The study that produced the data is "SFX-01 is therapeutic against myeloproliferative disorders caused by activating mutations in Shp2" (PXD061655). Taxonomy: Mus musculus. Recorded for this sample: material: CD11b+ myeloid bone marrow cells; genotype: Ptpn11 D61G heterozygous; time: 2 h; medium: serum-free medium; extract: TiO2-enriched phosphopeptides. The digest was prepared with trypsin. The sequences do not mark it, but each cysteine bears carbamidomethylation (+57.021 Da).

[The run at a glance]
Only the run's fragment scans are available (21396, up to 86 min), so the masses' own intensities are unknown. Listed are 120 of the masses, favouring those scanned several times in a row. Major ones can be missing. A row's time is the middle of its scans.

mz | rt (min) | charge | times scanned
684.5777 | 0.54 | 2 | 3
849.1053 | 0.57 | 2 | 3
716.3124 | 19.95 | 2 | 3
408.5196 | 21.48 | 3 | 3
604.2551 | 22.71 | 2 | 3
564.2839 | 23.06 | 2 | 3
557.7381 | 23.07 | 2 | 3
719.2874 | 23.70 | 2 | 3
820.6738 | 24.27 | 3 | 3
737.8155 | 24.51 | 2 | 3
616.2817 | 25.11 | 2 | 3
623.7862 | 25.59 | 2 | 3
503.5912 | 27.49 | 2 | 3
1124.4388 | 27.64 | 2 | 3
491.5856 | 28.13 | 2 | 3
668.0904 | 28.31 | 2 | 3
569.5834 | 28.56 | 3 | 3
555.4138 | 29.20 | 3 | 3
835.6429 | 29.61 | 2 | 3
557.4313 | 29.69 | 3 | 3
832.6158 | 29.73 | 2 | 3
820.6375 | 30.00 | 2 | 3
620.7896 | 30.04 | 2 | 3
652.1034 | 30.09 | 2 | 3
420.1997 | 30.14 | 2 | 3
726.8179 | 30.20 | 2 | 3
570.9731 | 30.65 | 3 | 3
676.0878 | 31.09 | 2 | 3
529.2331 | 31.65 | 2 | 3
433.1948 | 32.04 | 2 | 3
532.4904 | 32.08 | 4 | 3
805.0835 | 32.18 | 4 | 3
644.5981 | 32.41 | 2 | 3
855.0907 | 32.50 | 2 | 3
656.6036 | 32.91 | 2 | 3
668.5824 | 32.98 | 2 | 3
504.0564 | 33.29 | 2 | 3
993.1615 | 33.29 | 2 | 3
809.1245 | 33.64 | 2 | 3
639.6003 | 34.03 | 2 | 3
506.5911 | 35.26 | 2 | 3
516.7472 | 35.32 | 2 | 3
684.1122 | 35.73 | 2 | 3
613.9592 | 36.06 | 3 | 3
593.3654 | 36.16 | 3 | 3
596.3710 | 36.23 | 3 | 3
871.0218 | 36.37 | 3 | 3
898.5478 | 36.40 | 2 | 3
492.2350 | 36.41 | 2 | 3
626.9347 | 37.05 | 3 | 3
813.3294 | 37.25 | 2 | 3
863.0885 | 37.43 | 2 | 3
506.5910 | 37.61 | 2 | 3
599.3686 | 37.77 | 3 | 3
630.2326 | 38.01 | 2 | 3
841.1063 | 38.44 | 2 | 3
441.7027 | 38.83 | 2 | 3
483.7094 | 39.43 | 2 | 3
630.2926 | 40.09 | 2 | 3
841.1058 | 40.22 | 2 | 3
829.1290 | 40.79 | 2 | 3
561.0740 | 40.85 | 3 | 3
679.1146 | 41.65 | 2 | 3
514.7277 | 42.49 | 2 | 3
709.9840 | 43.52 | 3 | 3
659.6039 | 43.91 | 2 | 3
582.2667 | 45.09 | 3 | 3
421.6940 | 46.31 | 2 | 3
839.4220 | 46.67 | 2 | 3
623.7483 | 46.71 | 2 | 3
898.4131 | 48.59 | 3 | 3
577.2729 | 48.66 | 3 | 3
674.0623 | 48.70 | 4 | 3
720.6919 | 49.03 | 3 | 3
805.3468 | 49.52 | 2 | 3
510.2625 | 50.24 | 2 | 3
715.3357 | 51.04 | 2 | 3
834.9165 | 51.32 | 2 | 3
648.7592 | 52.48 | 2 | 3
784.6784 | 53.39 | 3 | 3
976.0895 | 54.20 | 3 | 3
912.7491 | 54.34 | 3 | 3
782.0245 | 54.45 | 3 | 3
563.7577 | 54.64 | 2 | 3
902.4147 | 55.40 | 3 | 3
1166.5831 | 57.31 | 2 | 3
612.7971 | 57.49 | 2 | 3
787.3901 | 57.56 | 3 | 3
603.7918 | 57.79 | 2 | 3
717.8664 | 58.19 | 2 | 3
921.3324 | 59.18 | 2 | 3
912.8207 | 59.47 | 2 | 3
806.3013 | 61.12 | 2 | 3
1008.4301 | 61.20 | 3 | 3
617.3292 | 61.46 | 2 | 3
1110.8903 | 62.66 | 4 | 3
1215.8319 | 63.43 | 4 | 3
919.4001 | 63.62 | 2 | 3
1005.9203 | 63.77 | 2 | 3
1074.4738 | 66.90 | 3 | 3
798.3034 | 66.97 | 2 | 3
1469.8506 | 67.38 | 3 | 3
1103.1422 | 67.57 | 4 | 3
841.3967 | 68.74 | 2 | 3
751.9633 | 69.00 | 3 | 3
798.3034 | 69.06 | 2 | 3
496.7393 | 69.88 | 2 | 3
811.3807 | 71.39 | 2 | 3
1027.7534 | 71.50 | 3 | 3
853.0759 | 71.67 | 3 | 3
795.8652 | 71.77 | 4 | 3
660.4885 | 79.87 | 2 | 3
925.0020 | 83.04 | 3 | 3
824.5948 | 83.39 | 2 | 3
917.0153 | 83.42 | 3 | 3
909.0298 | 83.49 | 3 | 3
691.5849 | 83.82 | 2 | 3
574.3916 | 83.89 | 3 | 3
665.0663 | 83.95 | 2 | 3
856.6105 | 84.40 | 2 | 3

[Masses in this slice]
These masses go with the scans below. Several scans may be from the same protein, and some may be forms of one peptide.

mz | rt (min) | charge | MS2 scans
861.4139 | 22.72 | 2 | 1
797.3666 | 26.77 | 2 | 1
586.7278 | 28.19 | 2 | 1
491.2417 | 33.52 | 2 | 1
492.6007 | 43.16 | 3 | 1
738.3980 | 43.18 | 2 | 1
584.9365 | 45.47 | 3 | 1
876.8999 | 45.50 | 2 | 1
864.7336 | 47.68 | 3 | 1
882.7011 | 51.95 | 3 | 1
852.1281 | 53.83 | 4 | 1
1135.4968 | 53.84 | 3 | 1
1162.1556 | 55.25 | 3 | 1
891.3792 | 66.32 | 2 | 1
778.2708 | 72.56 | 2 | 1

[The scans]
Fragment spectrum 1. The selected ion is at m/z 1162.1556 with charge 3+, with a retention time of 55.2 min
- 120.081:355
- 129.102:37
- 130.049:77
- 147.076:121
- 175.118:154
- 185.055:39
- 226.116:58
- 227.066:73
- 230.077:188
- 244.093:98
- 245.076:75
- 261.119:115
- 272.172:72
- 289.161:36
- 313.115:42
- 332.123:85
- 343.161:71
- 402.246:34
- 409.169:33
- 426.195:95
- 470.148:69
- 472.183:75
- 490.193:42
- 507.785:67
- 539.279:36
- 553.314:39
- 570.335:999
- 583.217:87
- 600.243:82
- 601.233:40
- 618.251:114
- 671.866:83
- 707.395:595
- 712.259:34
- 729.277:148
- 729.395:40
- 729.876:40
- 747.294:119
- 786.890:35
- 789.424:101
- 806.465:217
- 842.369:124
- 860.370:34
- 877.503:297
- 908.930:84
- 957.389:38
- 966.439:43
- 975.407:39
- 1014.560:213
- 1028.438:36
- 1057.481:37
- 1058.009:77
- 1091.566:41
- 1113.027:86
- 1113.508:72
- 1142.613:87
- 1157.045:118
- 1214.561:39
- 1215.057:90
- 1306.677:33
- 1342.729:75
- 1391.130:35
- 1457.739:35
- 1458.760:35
Plausible peptides:
* GTFS[Phospho]DQELDAQS[Phospho]LDDEDDSLQHAVHPALNR as its M+1 isotope | 0.65
* GT[Phospho]FSDQELDAQS[Phospho]LDDEDDSLQHAVHPALNR as its M+1 isotope | 0.30
Same sequence; the site is what is uncertain.
Source protein: SLAIN motif-containing protein 2 (Slain2, Q8CI08)
Assignments, taking the likeliest candidate:
- 120.081:355 (immonium F)
- 129.102:37 (?)
- 130.049:77 (?)
- 147.076:121 (?)
- 175.118:154 (y1+)
- 185.055:39 (?)
- 226.116:58 (?)
- 227.066:73 (int DE-H2O)
- 230.077:188 (?)
- 244.093:98 (int DQ)
- 245.076:75 (int DE)
- 261.119:115 (?)
- 272.172:72 (?)
- 289.161:36 (y2+)
- 313.115:42 (?)
- 332.123:85 (?)
- 343.161:71 (?)
- 402.246:34 (y3+)
- 409.169:33 (?)
- 426.195:95 (?)
- 470.148:69 (?)
- 472.183:75 (?)
- 490.193:42 (b5-H3PO4+)
- 507.785:67 (y9++)
- 539.279:36 (?)
- 553.314:39 (y5-NH3+)
- 570.335:999 (y5+)
- 583.217:87 (?)
- 600.243:82 (?)
- 601.233:40 (?)
- 618.251:114 (b6-H3PO4+)
- 671.866:83 (y12++)
- 707.395:595 (y6+)
- 712.259:34 (?)
- 729.277:148 (?)
- 729.395:40 (y13++)
- 729.876:40 (?)
- 747.294:119 (b7-H3PO4+)
- 786.890:35 (y14++)
- 789.424:101 (y7-NH3+)
- 806.465:217 (y7+)
- 842.369:124 (?)
- 860.370:34 (b8-H3PO4+)
- 877.503:297 (y8+)
- 908.930:84 (y16++)
- 957.389:38 (?)
- 966.439:43 (y17++)
- 975.407:39 (b9-H3PO4+)
- 1014.560:213 (y9+)
- 1028.438:36 (?)
- 1057.481:37 (y19-H3PO4++)
- 1058.009:77 (?)
- 1091.566:41 (?)
- 1113.027:86 (?)
- 1113.508:72 (?)
- 1142.613:87 (y10+)
- 1157.045:118 (y21-H3PO4++)
- 1214.561:39 (y22-H3PO4++)
- 1215.057:90 (y22-H3PO4++ 13C)
- 1306.677:33 (?)
- 1342.729:75 (y12+)
- 1391.130:35 (?)
- 1457.739:35 (y13+)
- 1458.760:35 (?)

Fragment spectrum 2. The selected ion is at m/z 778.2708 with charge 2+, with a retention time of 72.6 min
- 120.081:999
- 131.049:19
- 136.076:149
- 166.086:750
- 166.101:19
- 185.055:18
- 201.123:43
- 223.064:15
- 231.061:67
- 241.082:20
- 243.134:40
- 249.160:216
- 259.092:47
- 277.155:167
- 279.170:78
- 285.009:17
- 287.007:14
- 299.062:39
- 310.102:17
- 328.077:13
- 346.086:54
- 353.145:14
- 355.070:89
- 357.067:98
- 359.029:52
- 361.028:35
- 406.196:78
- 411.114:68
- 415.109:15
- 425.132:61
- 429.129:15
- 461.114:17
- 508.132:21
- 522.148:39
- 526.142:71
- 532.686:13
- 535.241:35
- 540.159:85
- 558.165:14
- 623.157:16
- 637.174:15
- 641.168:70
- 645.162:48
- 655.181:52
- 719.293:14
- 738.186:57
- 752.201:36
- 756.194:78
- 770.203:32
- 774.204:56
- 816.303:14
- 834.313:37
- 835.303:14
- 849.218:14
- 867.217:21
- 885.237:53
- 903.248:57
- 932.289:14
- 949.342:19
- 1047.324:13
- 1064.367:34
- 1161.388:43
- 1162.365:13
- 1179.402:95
Plausible peptides:
* YLEES[Phospho]DDDDDLF | 0.99
Source protein: DNA topoisomerase 2-alpha (Top2a, Q01320)
Assignments:
- 120.081:999 (immonium F)
- 131.049:19 (?)
- 136.076:149 (immonium Y)
- 166.086:750 (y1+)
- 166.101:19 (?)
- 185.055:18 (?)
- 201.123:43 (?)
- 223.064:15 (?)
- 231.061:67 (int DD)
- 241.082:20 (int EE-H2O)
- 243.134:40 (int LE)
- 249.160:216 (a2+)
- 259.092:47 (int EE)
- 277.155:167 (b2+)
- 279.170:78 (y2+)
- 285.009:17 (?)
- 287.007:14 (?)
- 299.062:39 (?)
- 310.102:17 (?)
- 328.077:13 (?)
- 346.086:54 (int DDD)
- 353.145:14 (?)
- 355.070:89 (?)
- 357.067:98 (?)
- 359.029:52 (?)
- 361.028:35 (?)
- 406.196:78 (b3+)
- 411.114:68 (?)
- 415.109:15 (?)
- 425.132:61 (?)
- 429.129:15 (?)
- 461.114:17 (int DDDD)
- 508.132:21 (?)
- 522.148:39 (?)
- 526.142:71 (?)
- 532.686:13 (?)
- 535.241:35 (b4+)
- 540.159:85 (?)
- 558.165:14 (?)
- 623.157:16 (?)
- 637.174:15 (?)
- 641.168:70 (?)
- 645.162:48 (?)
- 655.181:52 (?)
- 719.293:14 (b6-H3PO4+)
- 738.186:57 (?)
- 752.201:36 (?)
- 756.194:78 (?)
- 770.203:32 (?)
- 774.204:56 (?)
- 816.303:14 (?)
- 834.313:37 (b7-H3PO4+)
- 835.303:14 (?)
- 849.218:14 (?)
- 867.217:21 (?)
- 885.237:53 (?)
- 903.248:57 (?)
- 932.289:14 (b7+)
- 949.342:19 (b8-H3PO4+)
- 1047.324:13 (b8+)
- 1064.367:34 (b9-H3PO4+)
- 1161.388:43 (?)
- 1162.365:13 (?)
- 1179.402:95 (b10-H3PO4+)

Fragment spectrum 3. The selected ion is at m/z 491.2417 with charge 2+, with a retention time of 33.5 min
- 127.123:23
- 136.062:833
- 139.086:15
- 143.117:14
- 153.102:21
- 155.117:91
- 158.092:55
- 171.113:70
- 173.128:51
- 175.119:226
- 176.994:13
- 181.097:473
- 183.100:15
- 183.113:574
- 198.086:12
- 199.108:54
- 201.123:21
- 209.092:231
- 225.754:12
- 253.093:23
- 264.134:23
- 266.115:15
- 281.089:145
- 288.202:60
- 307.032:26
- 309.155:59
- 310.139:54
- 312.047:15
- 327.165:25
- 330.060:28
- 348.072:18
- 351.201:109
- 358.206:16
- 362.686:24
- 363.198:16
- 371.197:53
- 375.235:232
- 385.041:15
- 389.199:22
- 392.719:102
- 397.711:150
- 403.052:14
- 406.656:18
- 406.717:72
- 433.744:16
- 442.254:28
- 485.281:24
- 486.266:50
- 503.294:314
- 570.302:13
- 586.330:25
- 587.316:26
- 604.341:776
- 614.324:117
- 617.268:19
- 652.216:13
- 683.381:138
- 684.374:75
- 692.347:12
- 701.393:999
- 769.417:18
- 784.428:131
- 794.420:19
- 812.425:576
Plausible peptides:
* VT[Phospho]PTQSLR | 0.99
Source protein: DNA replication licensing factor MCM4 (Mcm4, P49717)
Assignments:
- 127.123:23 (?)
- 136.062:833 (?)
- 139.086:15 (?)
- 143.117:14 (?)
- 153.102:21 (?)
- 155.117:91 (?)
- 158.092:55 (y1-NH3+)
- 171.113:70 (int PT-CO)
- 173.128:51 (int SL-CO)
- 175.119:226 (y1+)
- 176.994:13 (?)
- 181.097:473 (int PT-H2O)
- 183.100:15 (?)
- 183.113:574 (b2-H3PO4+)
- 198.086:12 (?)
- 199.108:54 (int PT)
- 201.123:21 (int SL)
- 209.092:231 (?)
- 225.754:12 (?)
- 253.093:23 (a2+)
- 264.134:23 (?)
- 266.115:15 (?)
- 281.089:145 (b2+)
- 288.202:60 (y2+)
- 307.032:26 (?)
- 309.155:59 (int PTQ-H2O)
- 310.139:54 (?)
- 312.047:15 (?)
- 327.165:25 (int PTQ)
- 330.060:28 (?)
- 348.072:18 (?)
- 351.201:109 (y6++)
- 358.206:16 (y3-NH3+)
- 362.686:24 (?)
- 363.198:16 (?)
- 371.197:53 (?)
- 375.235:232 (y3+)
- 385.041:15 (?)
- 389.199:22 (?)
- 392.719:102 (y7-H3PO4++)
- 397.711:150 (?)
- 403.052:14 (?)
- 406.656:18 (?)
- 406.717:72 (?)
- 433.744:16 (?)
- 442.254:28 (precursor-H3PO4++)
- 485.281:24 (y4-H2O+)
- 486.266:50 (y4-NH3+)
- 503.294:314 (y4+)
- 570.302:13 (?)
- 586.330:25 (y5-H2O+)
- 587.316:26 (y5-NH3+)
- 604.341:776 (y5+)
- 614.324:117 (?)
- 617.268:19 (?)
- 652.216:13 (?)
- 683.381:138 (y6-H2O+)
- 684.374:75 (?)
- 692.347:12 (?)
- 701.393:999 (y6+)
- 769.417:18 (?)
- 784.428:131 (y7-H3PO4+)
- 794.420:19 (?)
- 812.425:576 (?)

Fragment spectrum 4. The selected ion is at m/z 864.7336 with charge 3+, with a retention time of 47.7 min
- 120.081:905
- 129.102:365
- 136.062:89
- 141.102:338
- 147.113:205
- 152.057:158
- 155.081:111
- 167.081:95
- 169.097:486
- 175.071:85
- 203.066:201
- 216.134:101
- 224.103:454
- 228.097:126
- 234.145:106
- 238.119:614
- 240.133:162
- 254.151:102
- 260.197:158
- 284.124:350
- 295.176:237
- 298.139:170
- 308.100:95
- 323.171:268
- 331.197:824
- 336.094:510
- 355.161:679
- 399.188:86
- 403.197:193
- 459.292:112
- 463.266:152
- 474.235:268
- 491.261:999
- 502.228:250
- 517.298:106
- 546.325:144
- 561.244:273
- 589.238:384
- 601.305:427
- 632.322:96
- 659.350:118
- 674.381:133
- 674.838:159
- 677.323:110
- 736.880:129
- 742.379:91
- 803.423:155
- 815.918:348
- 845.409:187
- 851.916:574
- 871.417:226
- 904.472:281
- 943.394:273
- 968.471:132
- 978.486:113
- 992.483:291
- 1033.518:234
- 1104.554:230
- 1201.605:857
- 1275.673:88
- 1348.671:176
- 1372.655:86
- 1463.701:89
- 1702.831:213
Plausible peptides:
* DSVPAS[Phospho]PGVPAADFPAETEQSKPSK | 0.98
Source protein: DNA topoisomerase 2-alpha (Top2a, Q01320)
Assignments:
- 120.081:905 (immonium F)
- 129.102:365 (y1-H2O+)
- 136.062:89 (?)
- 141.102:338 (int PA-CO)
- 147.113:205 (y1+)
- 152.057:158 (?)
- 155.081:111 (int PG)
- 167.081:95 (?)
- 169.097:486 (int PA)
- 175.071:85 (a2+)
- 203.066:201 (b2+)
- 216.134:101 (y2-H2O+)
- 224.103:454 (?)
- 228.097:126 (?)
- 234.145:106 (y2+)
- 238.119:614 (?)
- 240.133:162 (int PAA)
- 254.151:102 (int PGV)
- 260.197:158 (?)
- 284.124:350 (b3-H2O+)
- 295.176:237 (?)
- 298.139:170 (int PAE)
- 308.100:95 (?)
- 323.171:268 (?)
- 331.197:824 (y3+)
- 336.094:510 (int PAS[Phospho])
- 355.161:679 (int PAAD)
- 399.188:86 (b4+)
- 403.197:193 (?)
- 459.292:112 (y4+)
- 463.266:152 (?)
- 474.235:268 (?)
- 491.261:999 (?)
- 502.228:250 (int PAADF)
- 517.298:106 (?)
- 546.325:144 (y5+)
- 561.244:273 (?)
- 589.238:384 (int PAS[Phospho]PGV)
- 601.305:427 (y11++)
- 632.322:96 (?)
- 659.350:118 (?)
- 674.381:133 (y6+)
- 674.838:159 (y12++)
- 677.323:110 (?)
- 736.880:129 (?)
- 742.379:91 (?)
- 803.423:155 (y7+)
- 815.918:348 (?)
- 845.409:187 (?)
- 851.916:574 (y16++)
- 871.417:226 (?)
- 904.472:281 (y8+)
- 943.394:273 (?)
- 968.471:132 (?)
- 978.486:113 (y19++)
- 992.483:291 (?)
- 1033.518:234 (y9+)
- 1104.554:230 (y10+)
- 1201.605:857 (y11+)
- 1275.673:88 (?)
- 1348.671:176 (y12+)
- 1372.655:86 (?)
- 1463.701:89 (y13+)
- 1702.831:213 (y16+)

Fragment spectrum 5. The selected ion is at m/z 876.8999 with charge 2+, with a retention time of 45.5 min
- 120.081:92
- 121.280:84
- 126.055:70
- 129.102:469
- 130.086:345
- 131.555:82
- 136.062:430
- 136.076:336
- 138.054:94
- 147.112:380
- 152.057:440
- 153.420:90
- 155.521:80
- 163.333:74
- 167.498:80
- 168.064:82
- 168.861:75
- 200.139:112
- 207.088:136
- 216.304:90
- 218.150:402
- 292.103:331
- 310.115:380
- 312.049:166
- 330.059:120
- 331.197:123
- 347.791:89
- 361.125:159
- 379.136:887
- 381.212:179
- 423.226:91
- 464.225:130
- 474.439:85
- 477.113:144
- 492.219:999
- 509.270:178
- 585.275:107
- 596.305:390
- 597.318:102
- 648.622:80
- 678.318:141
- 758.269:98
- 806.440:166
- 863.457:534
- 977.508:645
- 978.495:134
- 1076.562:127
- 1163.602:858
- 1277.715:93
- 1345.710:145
Plausible peptides:
* GDHS[Phospho]ISVNGPLSGAYAK | 0.99
Source protein: Inositol 1,4,5-trisphosphate-gated calcium channel ITPR2 (Itpr2, Q9Z329)
Assignments:
- 120.081:92 (?)
- 121.280:84 (?)
- 126.055:70 (?)
- 129.102:469 (y1-H2O+)
- 130.086:345 (y1-NH3+)
- 131.555:82 (?)
- 136.062:430 (?)
- 136.076:336 (immonium Y)
- 138.054:94 (?)
- 147.112:380 (y1+)
- 152.057:440 (?)
- 153.420:90 (?)
- 155.521:80 (?)
- 163.333:74 (?)
- 167.498:80 (?)
- 168.064:82 (?)
- 168.861:75 (?)
- 200.139:112 (y2-H2O+)
- 207.088:136 (?)
- 216.304:90 (?)
- 218.150:402 (y2+)
- 292.103:331 (b3-H2O+)
- 310.115:380 (b3+)
- 312.049:166 (?)
- 330.059:120 (?)
- 331.197:123 (?)
- 347.791:89 (?)
- 361.125:159 (?)
- 379.136:887 (b4-H3PO4+)
- 381.212:179 (y3+)
- 423.226:91 (y9-H2O++)
- 464.225:130 (?)
- 474.439:85 (?)
- 477.113:144 (b4+)
- 492.219:999 (b5-H3PO4+)
- 509.270:178 (y5+)
- 585.275:107 (?)
- 596.305:390 (y6+)
- 597.318:102 (?)
- 648.622:80 (?)
- 678.318:141 (b7-H3PO4+)
- 758.269:98 (?)
- 806.440:166 (y8+)
- 863.457:534 (y9+)
- 977.508:645 (y10+)
- 978.495:134 (?)
- 1076.562:127 (y11+)
- 1163.602:858 (y12+)
- 1277.715:93 (?)
- 1345.710:145 (y14-H3PO4+)

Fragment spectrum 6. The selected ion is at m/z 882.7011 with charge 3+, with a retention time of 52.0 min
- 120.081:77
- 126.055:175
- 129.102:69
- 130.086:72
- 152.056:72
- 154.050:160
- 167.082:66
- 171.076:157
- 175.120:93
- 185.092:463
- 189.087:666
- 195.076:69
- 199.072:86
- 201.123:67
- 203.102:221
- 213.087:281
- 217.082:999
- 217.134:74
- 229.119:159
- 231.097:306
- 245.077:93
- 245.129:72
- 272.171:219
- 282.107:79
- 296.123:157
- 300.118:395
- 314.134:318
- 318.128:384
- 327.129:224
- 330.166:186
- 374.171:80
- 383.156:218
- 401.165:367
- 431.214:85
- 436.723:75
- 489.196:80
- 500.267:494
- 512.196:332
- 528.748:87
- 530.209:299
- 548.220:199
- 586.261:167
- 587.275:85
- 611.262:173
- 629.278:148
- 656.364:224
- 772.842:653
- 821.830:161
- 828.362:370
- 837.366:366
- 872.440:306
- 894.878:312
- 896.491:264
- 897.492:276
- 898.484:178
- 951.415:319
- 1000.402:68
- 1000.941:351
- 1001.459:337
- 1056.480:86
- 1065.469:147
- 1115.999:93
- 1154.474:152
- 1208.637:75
Plausible peptides:
* SETTEVLDEPFEDS[Phospho]DSERPMPR | 0.98
Source protein: Histone acetyltransferase KAT6A (Kat6a, Q8BZ21)
Assignments:
- 120.081:77 (immonium F)
- 126.055:175 (?)
- 129.102:69 (?)
- 130.086:72 (?)
- 152.056:72 (?)
- 154.050:160 (?)
- 167.082:66 (?)
- 171.076:157 (?)
- 175.120:93 (y1+)
- 185.092:463 (int TT-H2O)
- 189.087:666 (a2+)
- 195.076:69 (?)
- 199.072:86 (b2-H2O+)
- 201.123:67 (int EV-CO)
- 203.102:221 (int TT)
- 213.087:281 (int ET-H2O)
- 217.082:999 (b2+)
- 217.134:74 (int PF-CO)
- 229.119:159 (int EV)
- 231.097:306 (int ET)
- 245.077:93 (int DE)
- 245.129:72 (int PF)
- 272.171:219 (y2+)
- 282.107:79 (?)
- 296.123:157 (?)
- 300.118:395 (b3-H2O+)
- 314.134:318 (?)
- 318.128:384 (b3+)
- 327.129:224 (?)
- 330.166:186 (int TEV)
- 374.171:80 (int EPF)
- 383.156:218 (?)
- 401.165:367 (b4-H2O+)
- 431.214:85 (int TTEV)
- 436.723:75 (y7++)
- 489.196:80 (int DEPF)
- 500.267:494 (y4+)
- 512.196:332 (?)
- 528.748:87 (y9-H3PO4++)
- 530.209:299 (b5-H2O+)
- 548.220:199 (b5+)
- 586.261:167 (y10-H3PO4++)
- 587.275:85 (?)
- 611.262:173 (?)
- 629.278:148 (b6-H2O+)
- 656.364:224 (y5+)
- 772.842:653 (y13-H3PO4++)
- 821.830:161 (y13++)
- 828.362:370 (?)
- 837.366:366 (y14-H3PO4++)
- 872.440:306 (y7+)
- 894.878:312 (y15-H3PO4++)
- 896.491:264 (?)
- 897.492:276 (?)
- 898.484:178 (?)
- 951.415:319 (y16-H3PO4++)
- 1000.402:68 (y16++)
- 1000.941:351 (y17-H3PO4++)
- 1001.459:337 (?)
- 1056.480:86 (y9-H3PO4+)
- 1065.469:147 (y18-H3PO4++)
- 1115.999:93 (y19-H3PO4++)
- 1154.474:152 (y9+)
- 1208.637:75 (?)

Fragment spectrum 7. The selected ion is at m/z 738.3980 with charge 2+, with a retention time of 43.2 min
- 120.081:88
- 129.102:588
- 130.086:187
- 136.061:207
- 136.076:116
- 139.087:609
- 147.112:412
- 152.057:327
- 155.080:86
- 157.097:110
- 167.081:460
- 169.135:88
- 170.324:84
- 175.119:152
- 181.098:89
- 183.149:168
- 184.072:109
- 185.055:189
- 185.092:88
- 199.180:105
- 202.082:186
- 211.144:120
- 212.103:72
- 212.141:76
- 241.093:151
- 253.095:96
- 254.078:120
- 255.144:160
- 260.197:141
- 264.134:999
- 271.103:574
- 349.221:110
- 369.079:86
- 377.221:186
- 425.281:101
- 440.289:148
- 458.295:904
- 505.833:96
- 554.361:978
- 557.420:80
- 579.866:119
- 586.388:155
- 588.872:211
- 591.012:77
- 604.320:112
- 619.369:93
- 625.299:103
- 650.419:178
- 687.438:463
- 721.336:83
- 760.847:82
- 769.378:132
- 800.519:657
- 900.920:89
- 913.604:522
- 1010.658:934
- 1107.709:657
Plausible peptides:
* SNS[Phospho]PPILTKPTLK | 0.99
Source protein: Histone acetyltransferase KAT6A (Kat6a, Q8BZ21)
Assignments:
- 120.081:88 (?)
- 129.102:588 (y1-H2O+)
- 130.086:187 (y1-NH3+)
- 136.061:207 (?)
- 136.076:116 (?)
- 139.087:609 (?)
- 147.112:412 (y1+)
- 152.057:327 (?)
- 155.080:86 (?)
- 157.097:110 (?)
- 167.081:460 (?)
- 169.135:88 (?)
- 170.324:84 (?)
- 175.119:152 (?)
- 181.098:89 (?)
- 183.149:168 (int PI-CO)
- 184.072:109 (b2-H2O+)
- 185.055:189 (b2-NH3+)
- 185.092:88 (?)
- 199.180:105 (?)
- 202.082:186 (b2+)
- 211.144:120 (int PI)
- 212.103:72 (?)
- 212.141:76 (?)
- 241.093:151 (?)
- 253.095:96 (?)
- 254.078:120 (?)
- 255.144:160 (?)
- 260.197:141 (y2+)
- 264.134:999 (?)
- 271.103:574 (b3-H3PO4+)
- 349.221:110 (?)
- 369.079:86 (b3+)
- 377.221:186 (?)
- 425.281:101 (?)
- 440.289:148 (y4-H2O+)
- 458.295:904 (y4+)
- 505.833:96 (y9++)
- 554.361:978 (y10++)
- 557.420:80 (?)
- 579.866:119 (?)
- 586.388:155 (y5+)
- 588.872:211 (y11-H3PO4++)
- 591.012:77 (?)
- 604.320:112 (?)
- 619.369:93 (?)
- 625.299:103 (?)
- 650.419:178 (int PPILTK)
- 687.438:463 (y6+)
- 721.336:83 (?)
- 760.847:82 (?)
- 769.378:132 (?)
- 800.519:657 (y7+)
- 900.920:89 (?)
- 913.604:522 (y8+)
- 1010.658:934 (y9+)
- 1107.709:657 (y10+)

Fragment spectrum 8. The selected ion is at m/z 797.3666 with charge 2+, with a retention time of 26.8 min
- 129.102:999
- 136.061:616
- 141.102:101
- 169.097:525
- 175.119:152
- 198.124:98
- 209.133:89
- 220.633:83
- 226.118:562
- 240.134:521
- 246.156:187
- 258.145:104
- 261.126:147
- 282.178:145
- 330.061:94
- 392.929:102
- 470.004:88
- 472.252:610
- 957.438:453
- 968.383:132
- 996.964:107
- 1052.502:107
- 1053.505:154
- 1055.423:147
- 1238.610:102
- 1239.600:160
Plausible peptides:
* KEPAISSQNS[Phospho]PEAR | 0.85
* other | 0.15
Source protein: Transcription elongation factor A protein 1 (Tcea1, P10711)
Assignments:
- 129.102:999 (?)
- 136.061:616 (?)
- 141.102:101 (?)
- 169.097:525 (?)
- 175.119:152 (y1+)
- 198.124:98 (?)
- 209.133:89 (?)
- 220.633:83 (?)
- 226.118:562 (?)
- 240.134:521 (b2-H2O+)
- 246.156:187 (y2+)
- 258.145:104 (b2+)
- 261.126:147 (?)
- 282.178:145 (?)
- 330.061:94 (?)
- 392.929:102 (?)
- 470.004:88 (?)
- 472.252:610 (y4+)
- 957.438:453 (y9-H3PO4+)
- 968.383:132 (y8+)
- 996.964:107 (?)
- 1052.502:107 (?)
- 1053.505:154 (?)
- 1055.423:147 (y9+)
- 1238.610:102 (y12-H3PO4+)
- 1239.600:160 (?)

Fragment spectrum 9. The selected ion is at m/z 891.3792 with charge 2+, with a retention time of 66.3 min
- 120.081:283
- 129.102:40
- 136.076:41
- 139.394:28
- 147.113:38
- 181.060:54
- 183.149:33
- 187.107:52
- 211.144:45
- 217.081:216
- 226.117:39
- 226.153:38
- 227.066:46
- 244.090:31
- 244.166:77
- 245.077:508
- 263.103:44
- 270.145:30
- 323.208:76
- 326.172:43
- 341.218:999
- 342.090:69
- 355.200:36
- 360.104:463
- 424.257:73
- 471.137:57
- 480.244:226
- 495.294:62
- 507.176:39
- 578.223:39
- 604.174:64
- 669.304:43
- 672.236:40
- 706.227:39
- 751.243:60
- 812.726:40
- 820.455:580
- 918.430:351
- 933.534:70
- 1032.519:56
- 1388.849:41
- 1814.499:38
Plausible peptides:
* DEDEDFLPLDAT[Phospho]PPK | 0.99
Source protein: DNA topoisomerase 2-alpha (Top2a, Q01320)
Assignments:
- 120.081:283 (immonium F)
- 129.102:40 (y1-H2O+)
- 136.076:41 (?)
- 139.394:28 (?)
- 147.113:38 (y1+)
- 181.060:54 (?)
- 183.149:33 (int LP-CO)
- 187.107:52 (?)
- 211.144:45 (int LP)
- 217.081:216 (a2+)
- 226.117:39 (?)
- 226.153:38 (y2-H2O+)
- 227.066:46 (b2-H2O+)
- 244.090:31 (?)
- 244.166:77 (y2+)
- 245.077:508 (b2+)
- 263.103:44 (int DF)
- 270.145:30 (?)
- 323.208:76 (y3-H2O+)
- 326.172:43 (int PLD)
- 341.218:999 (y3+)
- 342.090:69 (b3-H2O+)
- 355.200:36 (?)
- 360.104:463 (b3+)
- 424.257:73 (y4-H3PO4+)
- 471.137:57 (b4-H2O+)
- 480.244:226 (?)
- 495.294:62 (y5-H3PO4+)
- 507.176:39 (int DEDF)
- 578.223:39 (int PLDAT[Phospho])
- 604.174:64 (b5+)
- 669.304:43 (?)
- 672.236:40 (?)
- 706.227:39 (?)
- 751.243:60 (b6+)
- 812.726:40 (?)
- 820.455:580 (y8-H3PO4+)
- 918.430:351 (y8+)
- 933.534:70 (y9-H3PO4+)
- 1032.519:56 (?)
- 1388.849:41 (?)
- 1814.499:38 (?)

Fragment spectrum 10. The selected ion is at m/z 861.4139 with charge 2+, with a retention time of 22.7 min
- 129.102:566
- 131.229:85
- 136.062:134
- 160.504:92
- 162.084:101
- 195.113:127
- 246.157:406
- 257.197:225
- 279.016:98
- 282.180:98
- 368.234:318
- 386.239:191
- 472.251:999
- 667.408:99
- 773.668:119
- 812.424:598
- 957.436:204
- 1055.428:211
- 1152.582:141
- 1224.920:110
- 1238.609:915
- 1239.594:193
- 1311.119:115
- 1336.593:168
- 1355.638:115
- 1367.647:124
Against scan 8, the neutral mass is about 128.09 Da heavier. Recurring here: scan 8's y2+, y4+ and y9+. Shifted by that mass: that scan's b2+ to 386.239 (b3+ here).
Plausible peptides:
* KKEPAISSQNS[Phospho]PEAR | 0.80
* KKEPAISS[Phospho]QNSPEAR | 0.05
* other | 0.15
Same sequence; the site is what is uncertain.
Source protein: Transcription elongation factor A protein 1 (Tcea1, P10711)
Assignments, taking the likeliest candidate:
- 129.102:566 (?)
- 131.229:85 (?)
- 136.062:134 (?)
- 160.504:92 (?)
- 162.084:101 (?)
- 195.113:127 (?)
- 246.157:406 (y2+)
- 257.197:225 (b2+)
- 279.016:98 (?)
- 282.180:98 (int PAI)
- 368.234:318 (b3-H2O+)
- 386.239:191 (b3+)
- 472.251:999 (y4+)
- 667.408:99 (b6+)
- 773.668:119 (?)
- 812.424:598 (precursor-H3PO4++)
- 957.436:204 (y9-H3PO4+)
- 1055.428:211 (y9+)
- 1152.582:141 (?)
- 1224.920:110 (?)
- 1238.609:915 (y12-H3PO4+)
- 1239.594:193 (?)
- 1311.119:115 (?)
- 1336.593:168 (y12+)
- 1355.638:115 (?)
- 1367.647:124 (y13-H3PO4+)

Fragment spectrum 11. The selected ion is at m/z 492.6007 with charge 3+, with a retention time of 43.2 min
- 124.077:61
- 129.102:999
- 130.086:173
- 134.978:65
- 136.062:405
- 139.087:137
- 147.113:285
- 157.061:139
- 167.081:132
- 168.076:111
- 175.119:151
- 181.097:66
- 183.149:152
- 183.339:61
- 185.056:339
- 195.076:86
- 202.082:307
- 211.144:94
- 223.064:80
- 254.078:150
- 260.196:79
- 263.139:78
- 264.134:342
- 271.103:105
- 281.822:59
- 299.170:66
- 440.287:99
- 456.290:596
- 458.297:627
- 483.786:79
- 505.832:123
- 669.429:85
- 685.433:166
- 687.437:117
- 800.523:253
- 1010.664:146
Same neutral mass as scan 7, at another charge and at about the same time. Recurring here: that scan's b2+, y1+, y2+, y4+, y6+, y7+, y9+ and y9++.
Plausible peptides:
* SNS[Phospho]PPILTKPTLK | 0.99
Source protein: Histone acetyltransferase KAT6A (Kat6a, Q8BZ21)
Assignments:
- 124.077:61 (?)
- 129.102:999 (y1-H2O+)
- 130.086:173 (y1-NH3+)
- 134.978:65 (?)
- 136.062:405 (?)
- 139.087:137 (?)
- 147.113:285 (y1+)
- 157.061:139 (?)
- 167.081:132 (?)
- 168.076:111 (?)
- 175.119:151 (?)
- 181.097:66 (?)
- 183.149:152 (?)
- 183.339:61 (?)
- 185.056:339 (b2-NH3+)
- 195.076:86 (?)
- 202.082:307 (b2+)
- 211.144:94 (?)
- 223.064:80 (?)
- 254.078:150 (?)
- 260.196:79 (y2+)
- 263.139:78 (?)
- 264.134:342 (?)
- 271.103:105 (b3-H3PO4+)
- 281.822:59 (?)
- 299.170:66 (?)
- 440.287:99 (y4-H2O+)
- 456.290:596 (?)
- 458.297:627 (y4+)
- 483.786:79 (?)
- 505.832:123 (y9++)
- 669.429:85 (y6-H2O+)
- 685.433:166 (?)
- 687.437:117 (y6+)
- 800.523:253 (y7+)
- 1010.664:146 (y9+)

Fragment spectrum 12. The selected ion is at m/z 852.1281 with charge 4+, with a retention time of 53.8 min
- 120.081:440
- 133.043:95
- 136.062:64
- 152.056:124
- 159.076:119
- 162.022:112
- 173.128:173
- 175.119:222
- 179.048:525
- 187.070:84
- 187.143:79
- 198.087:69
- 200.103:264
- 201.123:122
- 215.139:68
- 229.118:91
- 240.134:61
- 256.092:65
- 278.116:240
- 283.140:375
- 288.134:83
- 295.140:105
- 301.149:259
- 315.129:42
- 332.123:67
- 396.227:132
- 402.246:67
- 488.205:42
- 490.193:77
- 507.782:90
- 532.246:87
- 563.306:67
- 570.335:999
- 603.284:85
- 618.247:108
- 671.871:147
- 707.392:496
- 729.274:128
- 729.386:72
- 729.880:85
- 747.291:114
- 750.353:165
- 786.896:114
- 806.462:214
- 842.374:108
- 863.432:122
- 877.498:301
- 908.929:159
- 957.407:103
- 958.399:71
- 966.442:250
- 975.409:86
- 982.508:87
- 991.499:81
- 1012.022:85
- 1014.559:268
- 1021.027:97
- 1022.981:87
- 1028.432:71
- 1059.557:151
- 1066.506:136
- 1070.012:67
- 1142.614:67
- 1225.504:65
Plausible peptides:
* GTFS[Phospho]DQELDAQSLDDEDDSLQHAVHPALNR as its M+2 isotope | 0.90
* GT[Phospho]FSDQELDAQSLDDEDDSLQHAVHPALNR as its M+2 isotope | 0.05
Same sequence; the site is what is uncertain.
Source protein: SLAIN motif-containing protein 2 (Slain2, Q8CI08)
Assignments, taking the likeliest candidate:
- 120.081:440 (immonium F)
- 133.043:95 (?)
- 136.062:64 (?)
- 152.056:124 (?)
- 159.076:119 (b2+)
- 162.022:112 (?)
- 173.128:173 (int SL-CO)
- 175.119:222 (y1+)
- 179.048:525 (?)
- 187.070:84 (int DA)
- 187.143:79 (?)
- 198.087:69 (?)
- 200.103:264 (int AQ)
- 201.123:122 (int SL)
- 215.139:68 (?)
- 229.118:91 (int LD)
- 240.134:61 (?)
- 256.092:65 (?)
- 278.116:240 (?)
- 283.140:375 (?)
- 288.134:83 (b3-H2O+)
- 295.140:105 (?)
- 301.149:259 (?)
- 315.129:42 (int DAQ)
- 332.123:67 (?)
- 396.227:132 (?)
- 402.246:67 (y3+)
- 488.205:42 (?)
- 490.193:77 (b5-H3PO4+)
- 507.782:90 (y9++)
- 532.246:87 (?)
- 563.306:67 (?)
- 570.335:999 (y5+)
- 603.284:85 (?)
- 618.247:108 (b6-H3PO4+)
- 671.871:147 (y12++)
- 707.392:496 (y6+)
- 729.274:128 (?)
- 729.386:72 (y13++)
- 729.880:85 (?)
- 747.291:114 (b7-H3PO4+)
- 750.353:165 (?)
- 786.896:114 (y14++)
- 806.462:214 (y7+)
- 842.374:108 (?)
- 863.432:122 (?)
- 877.498:301 (y8+)
- 908.929:159 (y16++)
- 957.407:103 (?)
- 958.399:71 (?)
- 966.442:250 (y17++)
- 975.409:86 (b9-H3PO4+)
- 982.508:87 (?)
- 991.499:81 (?)
- 1012.022:85 (?)
- 1014.559:268 (y9+)
- 1021.027:97 (?)
- 1022.981:87 (y18++)
- 1028.432:71 (?)
- 1059.557:151 (?)
- 1066.506:136 (y19++)
- 1070.012:67 (?)
- 1142.614:67 (y10+)
- 1225.504:65 (?)

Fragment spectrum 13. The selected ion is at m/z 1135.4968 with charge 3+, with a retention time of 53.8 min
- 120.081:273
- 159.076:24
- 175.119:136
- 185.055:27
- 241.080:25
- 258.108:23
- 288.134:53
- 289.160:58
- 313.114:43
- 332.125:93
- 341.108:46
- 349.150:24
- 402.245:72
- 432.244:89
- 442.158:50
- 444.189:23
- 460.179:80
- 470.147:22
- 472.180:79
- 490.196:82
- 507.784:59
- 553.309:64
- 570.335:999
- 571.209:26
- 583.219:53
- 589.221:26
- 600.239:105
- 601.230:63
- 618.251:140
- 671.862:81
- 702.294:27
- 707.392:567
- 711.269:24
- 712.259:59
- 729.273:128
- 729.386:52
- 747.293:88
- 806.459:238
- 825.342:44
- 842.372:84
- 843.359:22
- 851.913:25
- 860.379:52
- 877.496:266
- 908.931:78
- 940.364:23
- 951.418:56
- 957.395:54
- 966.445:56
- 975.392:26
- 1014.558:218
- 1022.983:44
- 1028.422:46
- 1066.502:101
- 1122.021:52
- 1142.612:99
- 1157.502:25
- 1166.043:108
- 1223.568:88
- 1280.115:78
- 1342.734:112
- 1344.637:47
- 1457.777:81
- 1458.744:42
Plausible peptides:
* GTFS[Phospho]DQELDAQSLDDEDDSLQHAVHPALNR as its M+1 isotope | 0.90
* GT[Phospho]FSDQELDAQSLDDEDDSLQHAVHPALNR as its M+1 isotope | 0.05
Same sequence; the site is what is uncertain.
Source protein: SLAIN motif-containing protein 2 (Slain2, Q8CI08)
Assignments, taking the likeliest candidate:
- 120.081:273 (immonium F)
- 159.076:24 (b2+)
- 175.119:136 (y1+)
- 185.055:27 (?)
- 241.080:25 (?)
- 258.108:23 (int QE)
- 288.134:53 (b3-H2O+)
- 289.160:58 (y2+)
- 313.114:43 (?)
- 332.125:93 (?)
- 341.108:46 (?)
- 349.150:24 (?)
- 402.245:72 (y3+)
- 432.244:89 (?)
- 442.158:50 (?)
- 444.189:23 (?)
- 460.179:80 (?)
- 470.147:22 (?)
- 472.180:79 (?)
- 490.196:82 (b5-H3PO4+)
- 507.784:59 (y9++)
- 553.309:64 (y5-NH3+)
- 570.335:999 (y5+)
- 571.209:26 (?)
- 583.219:53 (?)
- 589.221:26 (?)
- 600.239:105 (?)
- 601.230:63 (?)
- 618.251:140 (b6-H3PO4+)
- 671.862:81 (y12++)
- 702.294:27 (?)
- 707.392:567 (y6+)
- 711.269:24 (?)
- 712.259:59 (?)
- 729.273:128 (?)
- 729.386:52 (y13++)
- 747.293:88 (b7-H3PO4+)
- 806.459:238 (y7+)
- 825.342:44 (?)
- 842.372:84 (?)
- 843.359:22 (?)
- 851.913:25 (?)
- 860.379:52 (b8-H3PO4+)
- 877.496:266 (y8+)
- 908.931:78 (y16++)
- 940.364:23 (?)
- 951.418:56 (?)
- 957.395:54 (?)
- 966.445:56 (y17++)
- 975.392:26 (b9-H3PO4+)
- 1014.558:218 (y9+)
- 1022.983:44 (y18++)
- 1028.422:46 (?)
- 1066.502:101 (y19++)
- 1122.021:52 (y20-NH3++)
- 1142.612:99 (y10+)
- 1157.502:25 (?)
- 1166.043:108 (y21++)
- 1223.568:88 (y22++)
- 1280.115:78 (y23++)
- 1342.734:112 (y12+)
- 1344.637:47 (y24++)
- 1457.777:81 (y13+)
- 1458.744:42 (?)

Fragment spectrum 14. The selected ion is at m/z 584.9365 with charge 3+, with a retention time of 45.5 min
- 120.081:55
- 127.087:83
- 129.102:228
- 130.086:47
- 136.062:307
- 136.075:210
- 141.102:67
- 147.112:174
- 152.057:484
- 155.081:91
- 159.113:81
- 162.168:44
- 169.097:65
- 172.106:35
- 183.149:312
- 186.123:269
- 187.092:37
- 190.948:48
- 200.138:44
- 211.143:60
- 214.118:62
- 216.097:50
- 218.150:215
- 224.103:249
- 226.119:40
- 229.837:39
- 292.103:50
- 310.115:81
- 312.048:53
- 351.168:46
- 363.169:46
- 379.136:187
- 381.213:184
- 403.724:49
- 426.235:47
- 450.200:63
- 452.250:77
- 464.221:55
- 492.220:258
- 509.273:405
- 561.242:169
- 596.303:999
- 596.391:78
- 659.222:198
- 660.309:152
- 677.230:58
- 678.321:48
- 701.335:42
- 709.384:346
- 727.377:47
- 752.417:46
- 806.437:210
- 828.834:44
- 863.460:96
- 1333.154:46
The same neutral mass as scan 5, in a different charge state and at about the same time. Recurring here: scan 5's b3+, y1+, y2+, y3+, y5+, y6+, y8+ and y9+.
Plausible peptides:
* GDHS[Phospho]ISVNGPLSGAYAK | 0.95
Source protein: Inositol 1,4,5-trisphosphate-gated calcium channel ITPR2 (Itpr2, Q9Z329)
Assignments:
- 120.081:55 (?)
- 127.087:83 (int GP-CO)
- 129.102:228 (y1-H2O+)
- 130.086:47 (y1-NH3+)
- 136.062:307 (?)
- 136.075:210 (immonium Y)
- 141.102:67 (?)
- 147.112:174 (y1+)
- 152.057:484 (?)
- 155.081:91 (int GP)
- 159.113:81 (?)
- 162.168:44 (?)
- 169.097:65 (?)
- 172.106:35 (?)
- 183.149:312 (int PL-CO)
- 186.123:269 (int VN-CO)
- 187.092:37 (?)
- 190.948:48 (?)
- 200.138:44 (y2-H2O+)
- 211.143:60 (int PL)
- 214.118:62 (int VN)
- 216.097:50 (int SGA)
- 218.150:215 (y2+)
- 224.103:249 (?)
- 226.119:40 (?)
- 229.837:39 (?)
- 292.103:50 (b3-H2O+)
- 310.115:81 (b3+)
- 312.048:53 (?)
- 351.168:46 (?)
- 363.169:46 (int GAYA)
- 379.136:187 (b4-H3PO4+)
- 381.213:184 (y3+)
- 403.724:49 (y8++)
- 426.235:47 (int PLSGA)
- 450.200:63 (?)
- 452.250:77 (y4+)
- 464.221:55 (?)
- 492.220:258 (b5-H3PO4+)
- 509.273:405 (y5+)
- 561.242:169 (?)
- 596.303:999 (y6+)
- 596.391:78 (?)
- 659.222:198 (b6-H2O+)
- 660.309:152 (?)
- 677.230:58 (b6+)
- 678.321:48 (b7-H3PO4+)
- 701.335:42 (?)
- 709.384:346 (y7+)
- 727.377:47 (?)
- 752.417:46 (?)
- 806.437:210 (y8+)
- 828.834:44 (?)
- 863.460:96 (y9+)
- 1333.154:46 (?)

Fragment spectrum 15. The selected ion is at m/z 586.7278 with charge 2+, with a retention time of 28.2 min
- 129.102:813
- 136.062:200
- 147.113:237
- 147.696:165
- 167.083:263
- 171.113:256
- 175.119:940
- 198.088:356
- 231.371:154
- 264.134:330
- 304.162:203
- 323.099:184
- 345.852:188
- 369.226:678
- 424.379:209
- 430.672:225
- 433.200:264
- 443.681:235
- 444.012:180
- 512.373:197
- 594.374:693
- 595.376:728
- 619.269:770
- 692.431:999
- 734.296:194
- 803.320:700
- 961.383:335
Plausible peptides:
* LGTS[Phospho]DGEEER | 0.98
Source protein: tRNA methyltransferase 10 homolog A (Trmt10a, Q8C1Z8)
Assignments:
- 129.102:813 (?)
- 136.062:200 (?)
- 147.113:237 (?)
- 147.696:165 (?)
- 167.083:263 (?)
- 171.113:256 (b2+)
- 175.119:940 (y1+)
- 198.088:356 (?)
- 231.371:154 (?)
- 264.134:330 (?)
- 304.162:203 (y2+)
- 323.099:184 (?)
- 345.852:188 (?)
- 369.226:678 (?)
- 424.379:209 (?)
- 430.672:225 (?)
- 433.200:264 (y3+)
- 443.681:235 (?)
- 444.012:180 (?)
- 512.373:197 (?)
- 594.374:693 (?)
- 595.376:728 (?)
- 619.269:770 (y5+)
- 692.431:999 (?)
- 734.296:194 (y6+)
- 803.320:700 (y7-H3PO4+)
- 961.383:335 (y9-H3PO4+)

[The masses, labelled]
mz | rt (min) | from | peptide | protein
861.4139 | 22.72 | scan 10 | KKEPAISSQNS[Phospho]PEAR (site uncertain) | Tcea1
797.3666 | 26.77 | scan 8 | KEPAISSQNS[Phospho]PEAR | Tcea1
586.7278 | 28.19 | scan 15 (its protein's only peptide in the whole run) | LGTS[Phospho]DGEEER | Trmt10a (rests on one peptide)
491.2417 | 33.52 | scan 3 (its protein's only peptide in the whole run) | VT[Phospho]PTQSLR | Mcm4 (rests on one peptide)
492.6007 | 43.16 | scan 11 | SNS[Phospho]PPILTKPTLK | Kat6a
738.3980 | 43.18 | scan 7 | SNS[Phospho]PPILTKPTLK | Kat6a
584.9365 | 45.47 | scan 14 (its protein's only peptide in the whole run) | GDHS[Phospho]ISVNGPLSGAYAK | Itpr2 (rests on one peptide)
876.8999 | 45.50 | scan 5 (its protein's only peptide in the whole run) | GDHS[Phospho]ISVNGPLSGAYAK | Itpr2 (rests on one peptide)
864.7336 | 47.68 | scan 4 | DSVPAS[Phospho]PGVPAADFPAETEQSKPSK | Top2a
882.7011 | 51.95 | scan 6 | SETTEVLDEPFEDS[Phospho]DSERPMPR | Kat6a
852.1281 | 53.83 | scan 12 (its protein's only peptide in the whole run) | GTFS[Phospho]DQELDAQSLDDEDDSLQHAVHPALNR as its M+2 isotope (site uncertain) | Slain2 (rests on one peptide)
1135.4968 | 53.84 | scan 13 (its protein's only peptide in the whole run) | GTFS[Phospho]DQELDAQSLDDEDDSLQHAVHPALNR as its M+1 isotope (site uncertain) | Slain2 (rests on one peptide)
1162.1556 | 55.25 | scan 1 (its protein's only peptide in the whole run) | GTFS[Phospho]DQELDAQS[Phospho]LDDEDDSLQHAVHPALNR as its M+1 isotope (site uncertain) | Slain2 (rests on one peptide)
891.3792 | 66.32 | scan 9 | DEDEDFLPLDAT[Phospho]PPK | Top2a
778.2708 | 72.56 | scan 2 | YLEES[Phospho]DDDDDLF | Top2a

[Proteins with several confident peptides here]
- Scans 2, 4 and 9: 3 peptides of DNA topoisomerase 2-alpha (Top2a, Q01320). These scans cover residues 1339-1353, 1383-1407 and 1517-1528 of its 1528 residues.
- Scans 6, 7 and 11: 2 peptides of Histone acetyltransferase KAT6A (Kat6a, Q8BZ21). These scans cover residues 999-1011 and 1039-1060 of its 2003 residues.
- Scans 8 and 10: 2 peptides of Transcription elongation factor A protein 1 (Tcea1, P10711). These scans cover residues 90-104 of its 301 residues.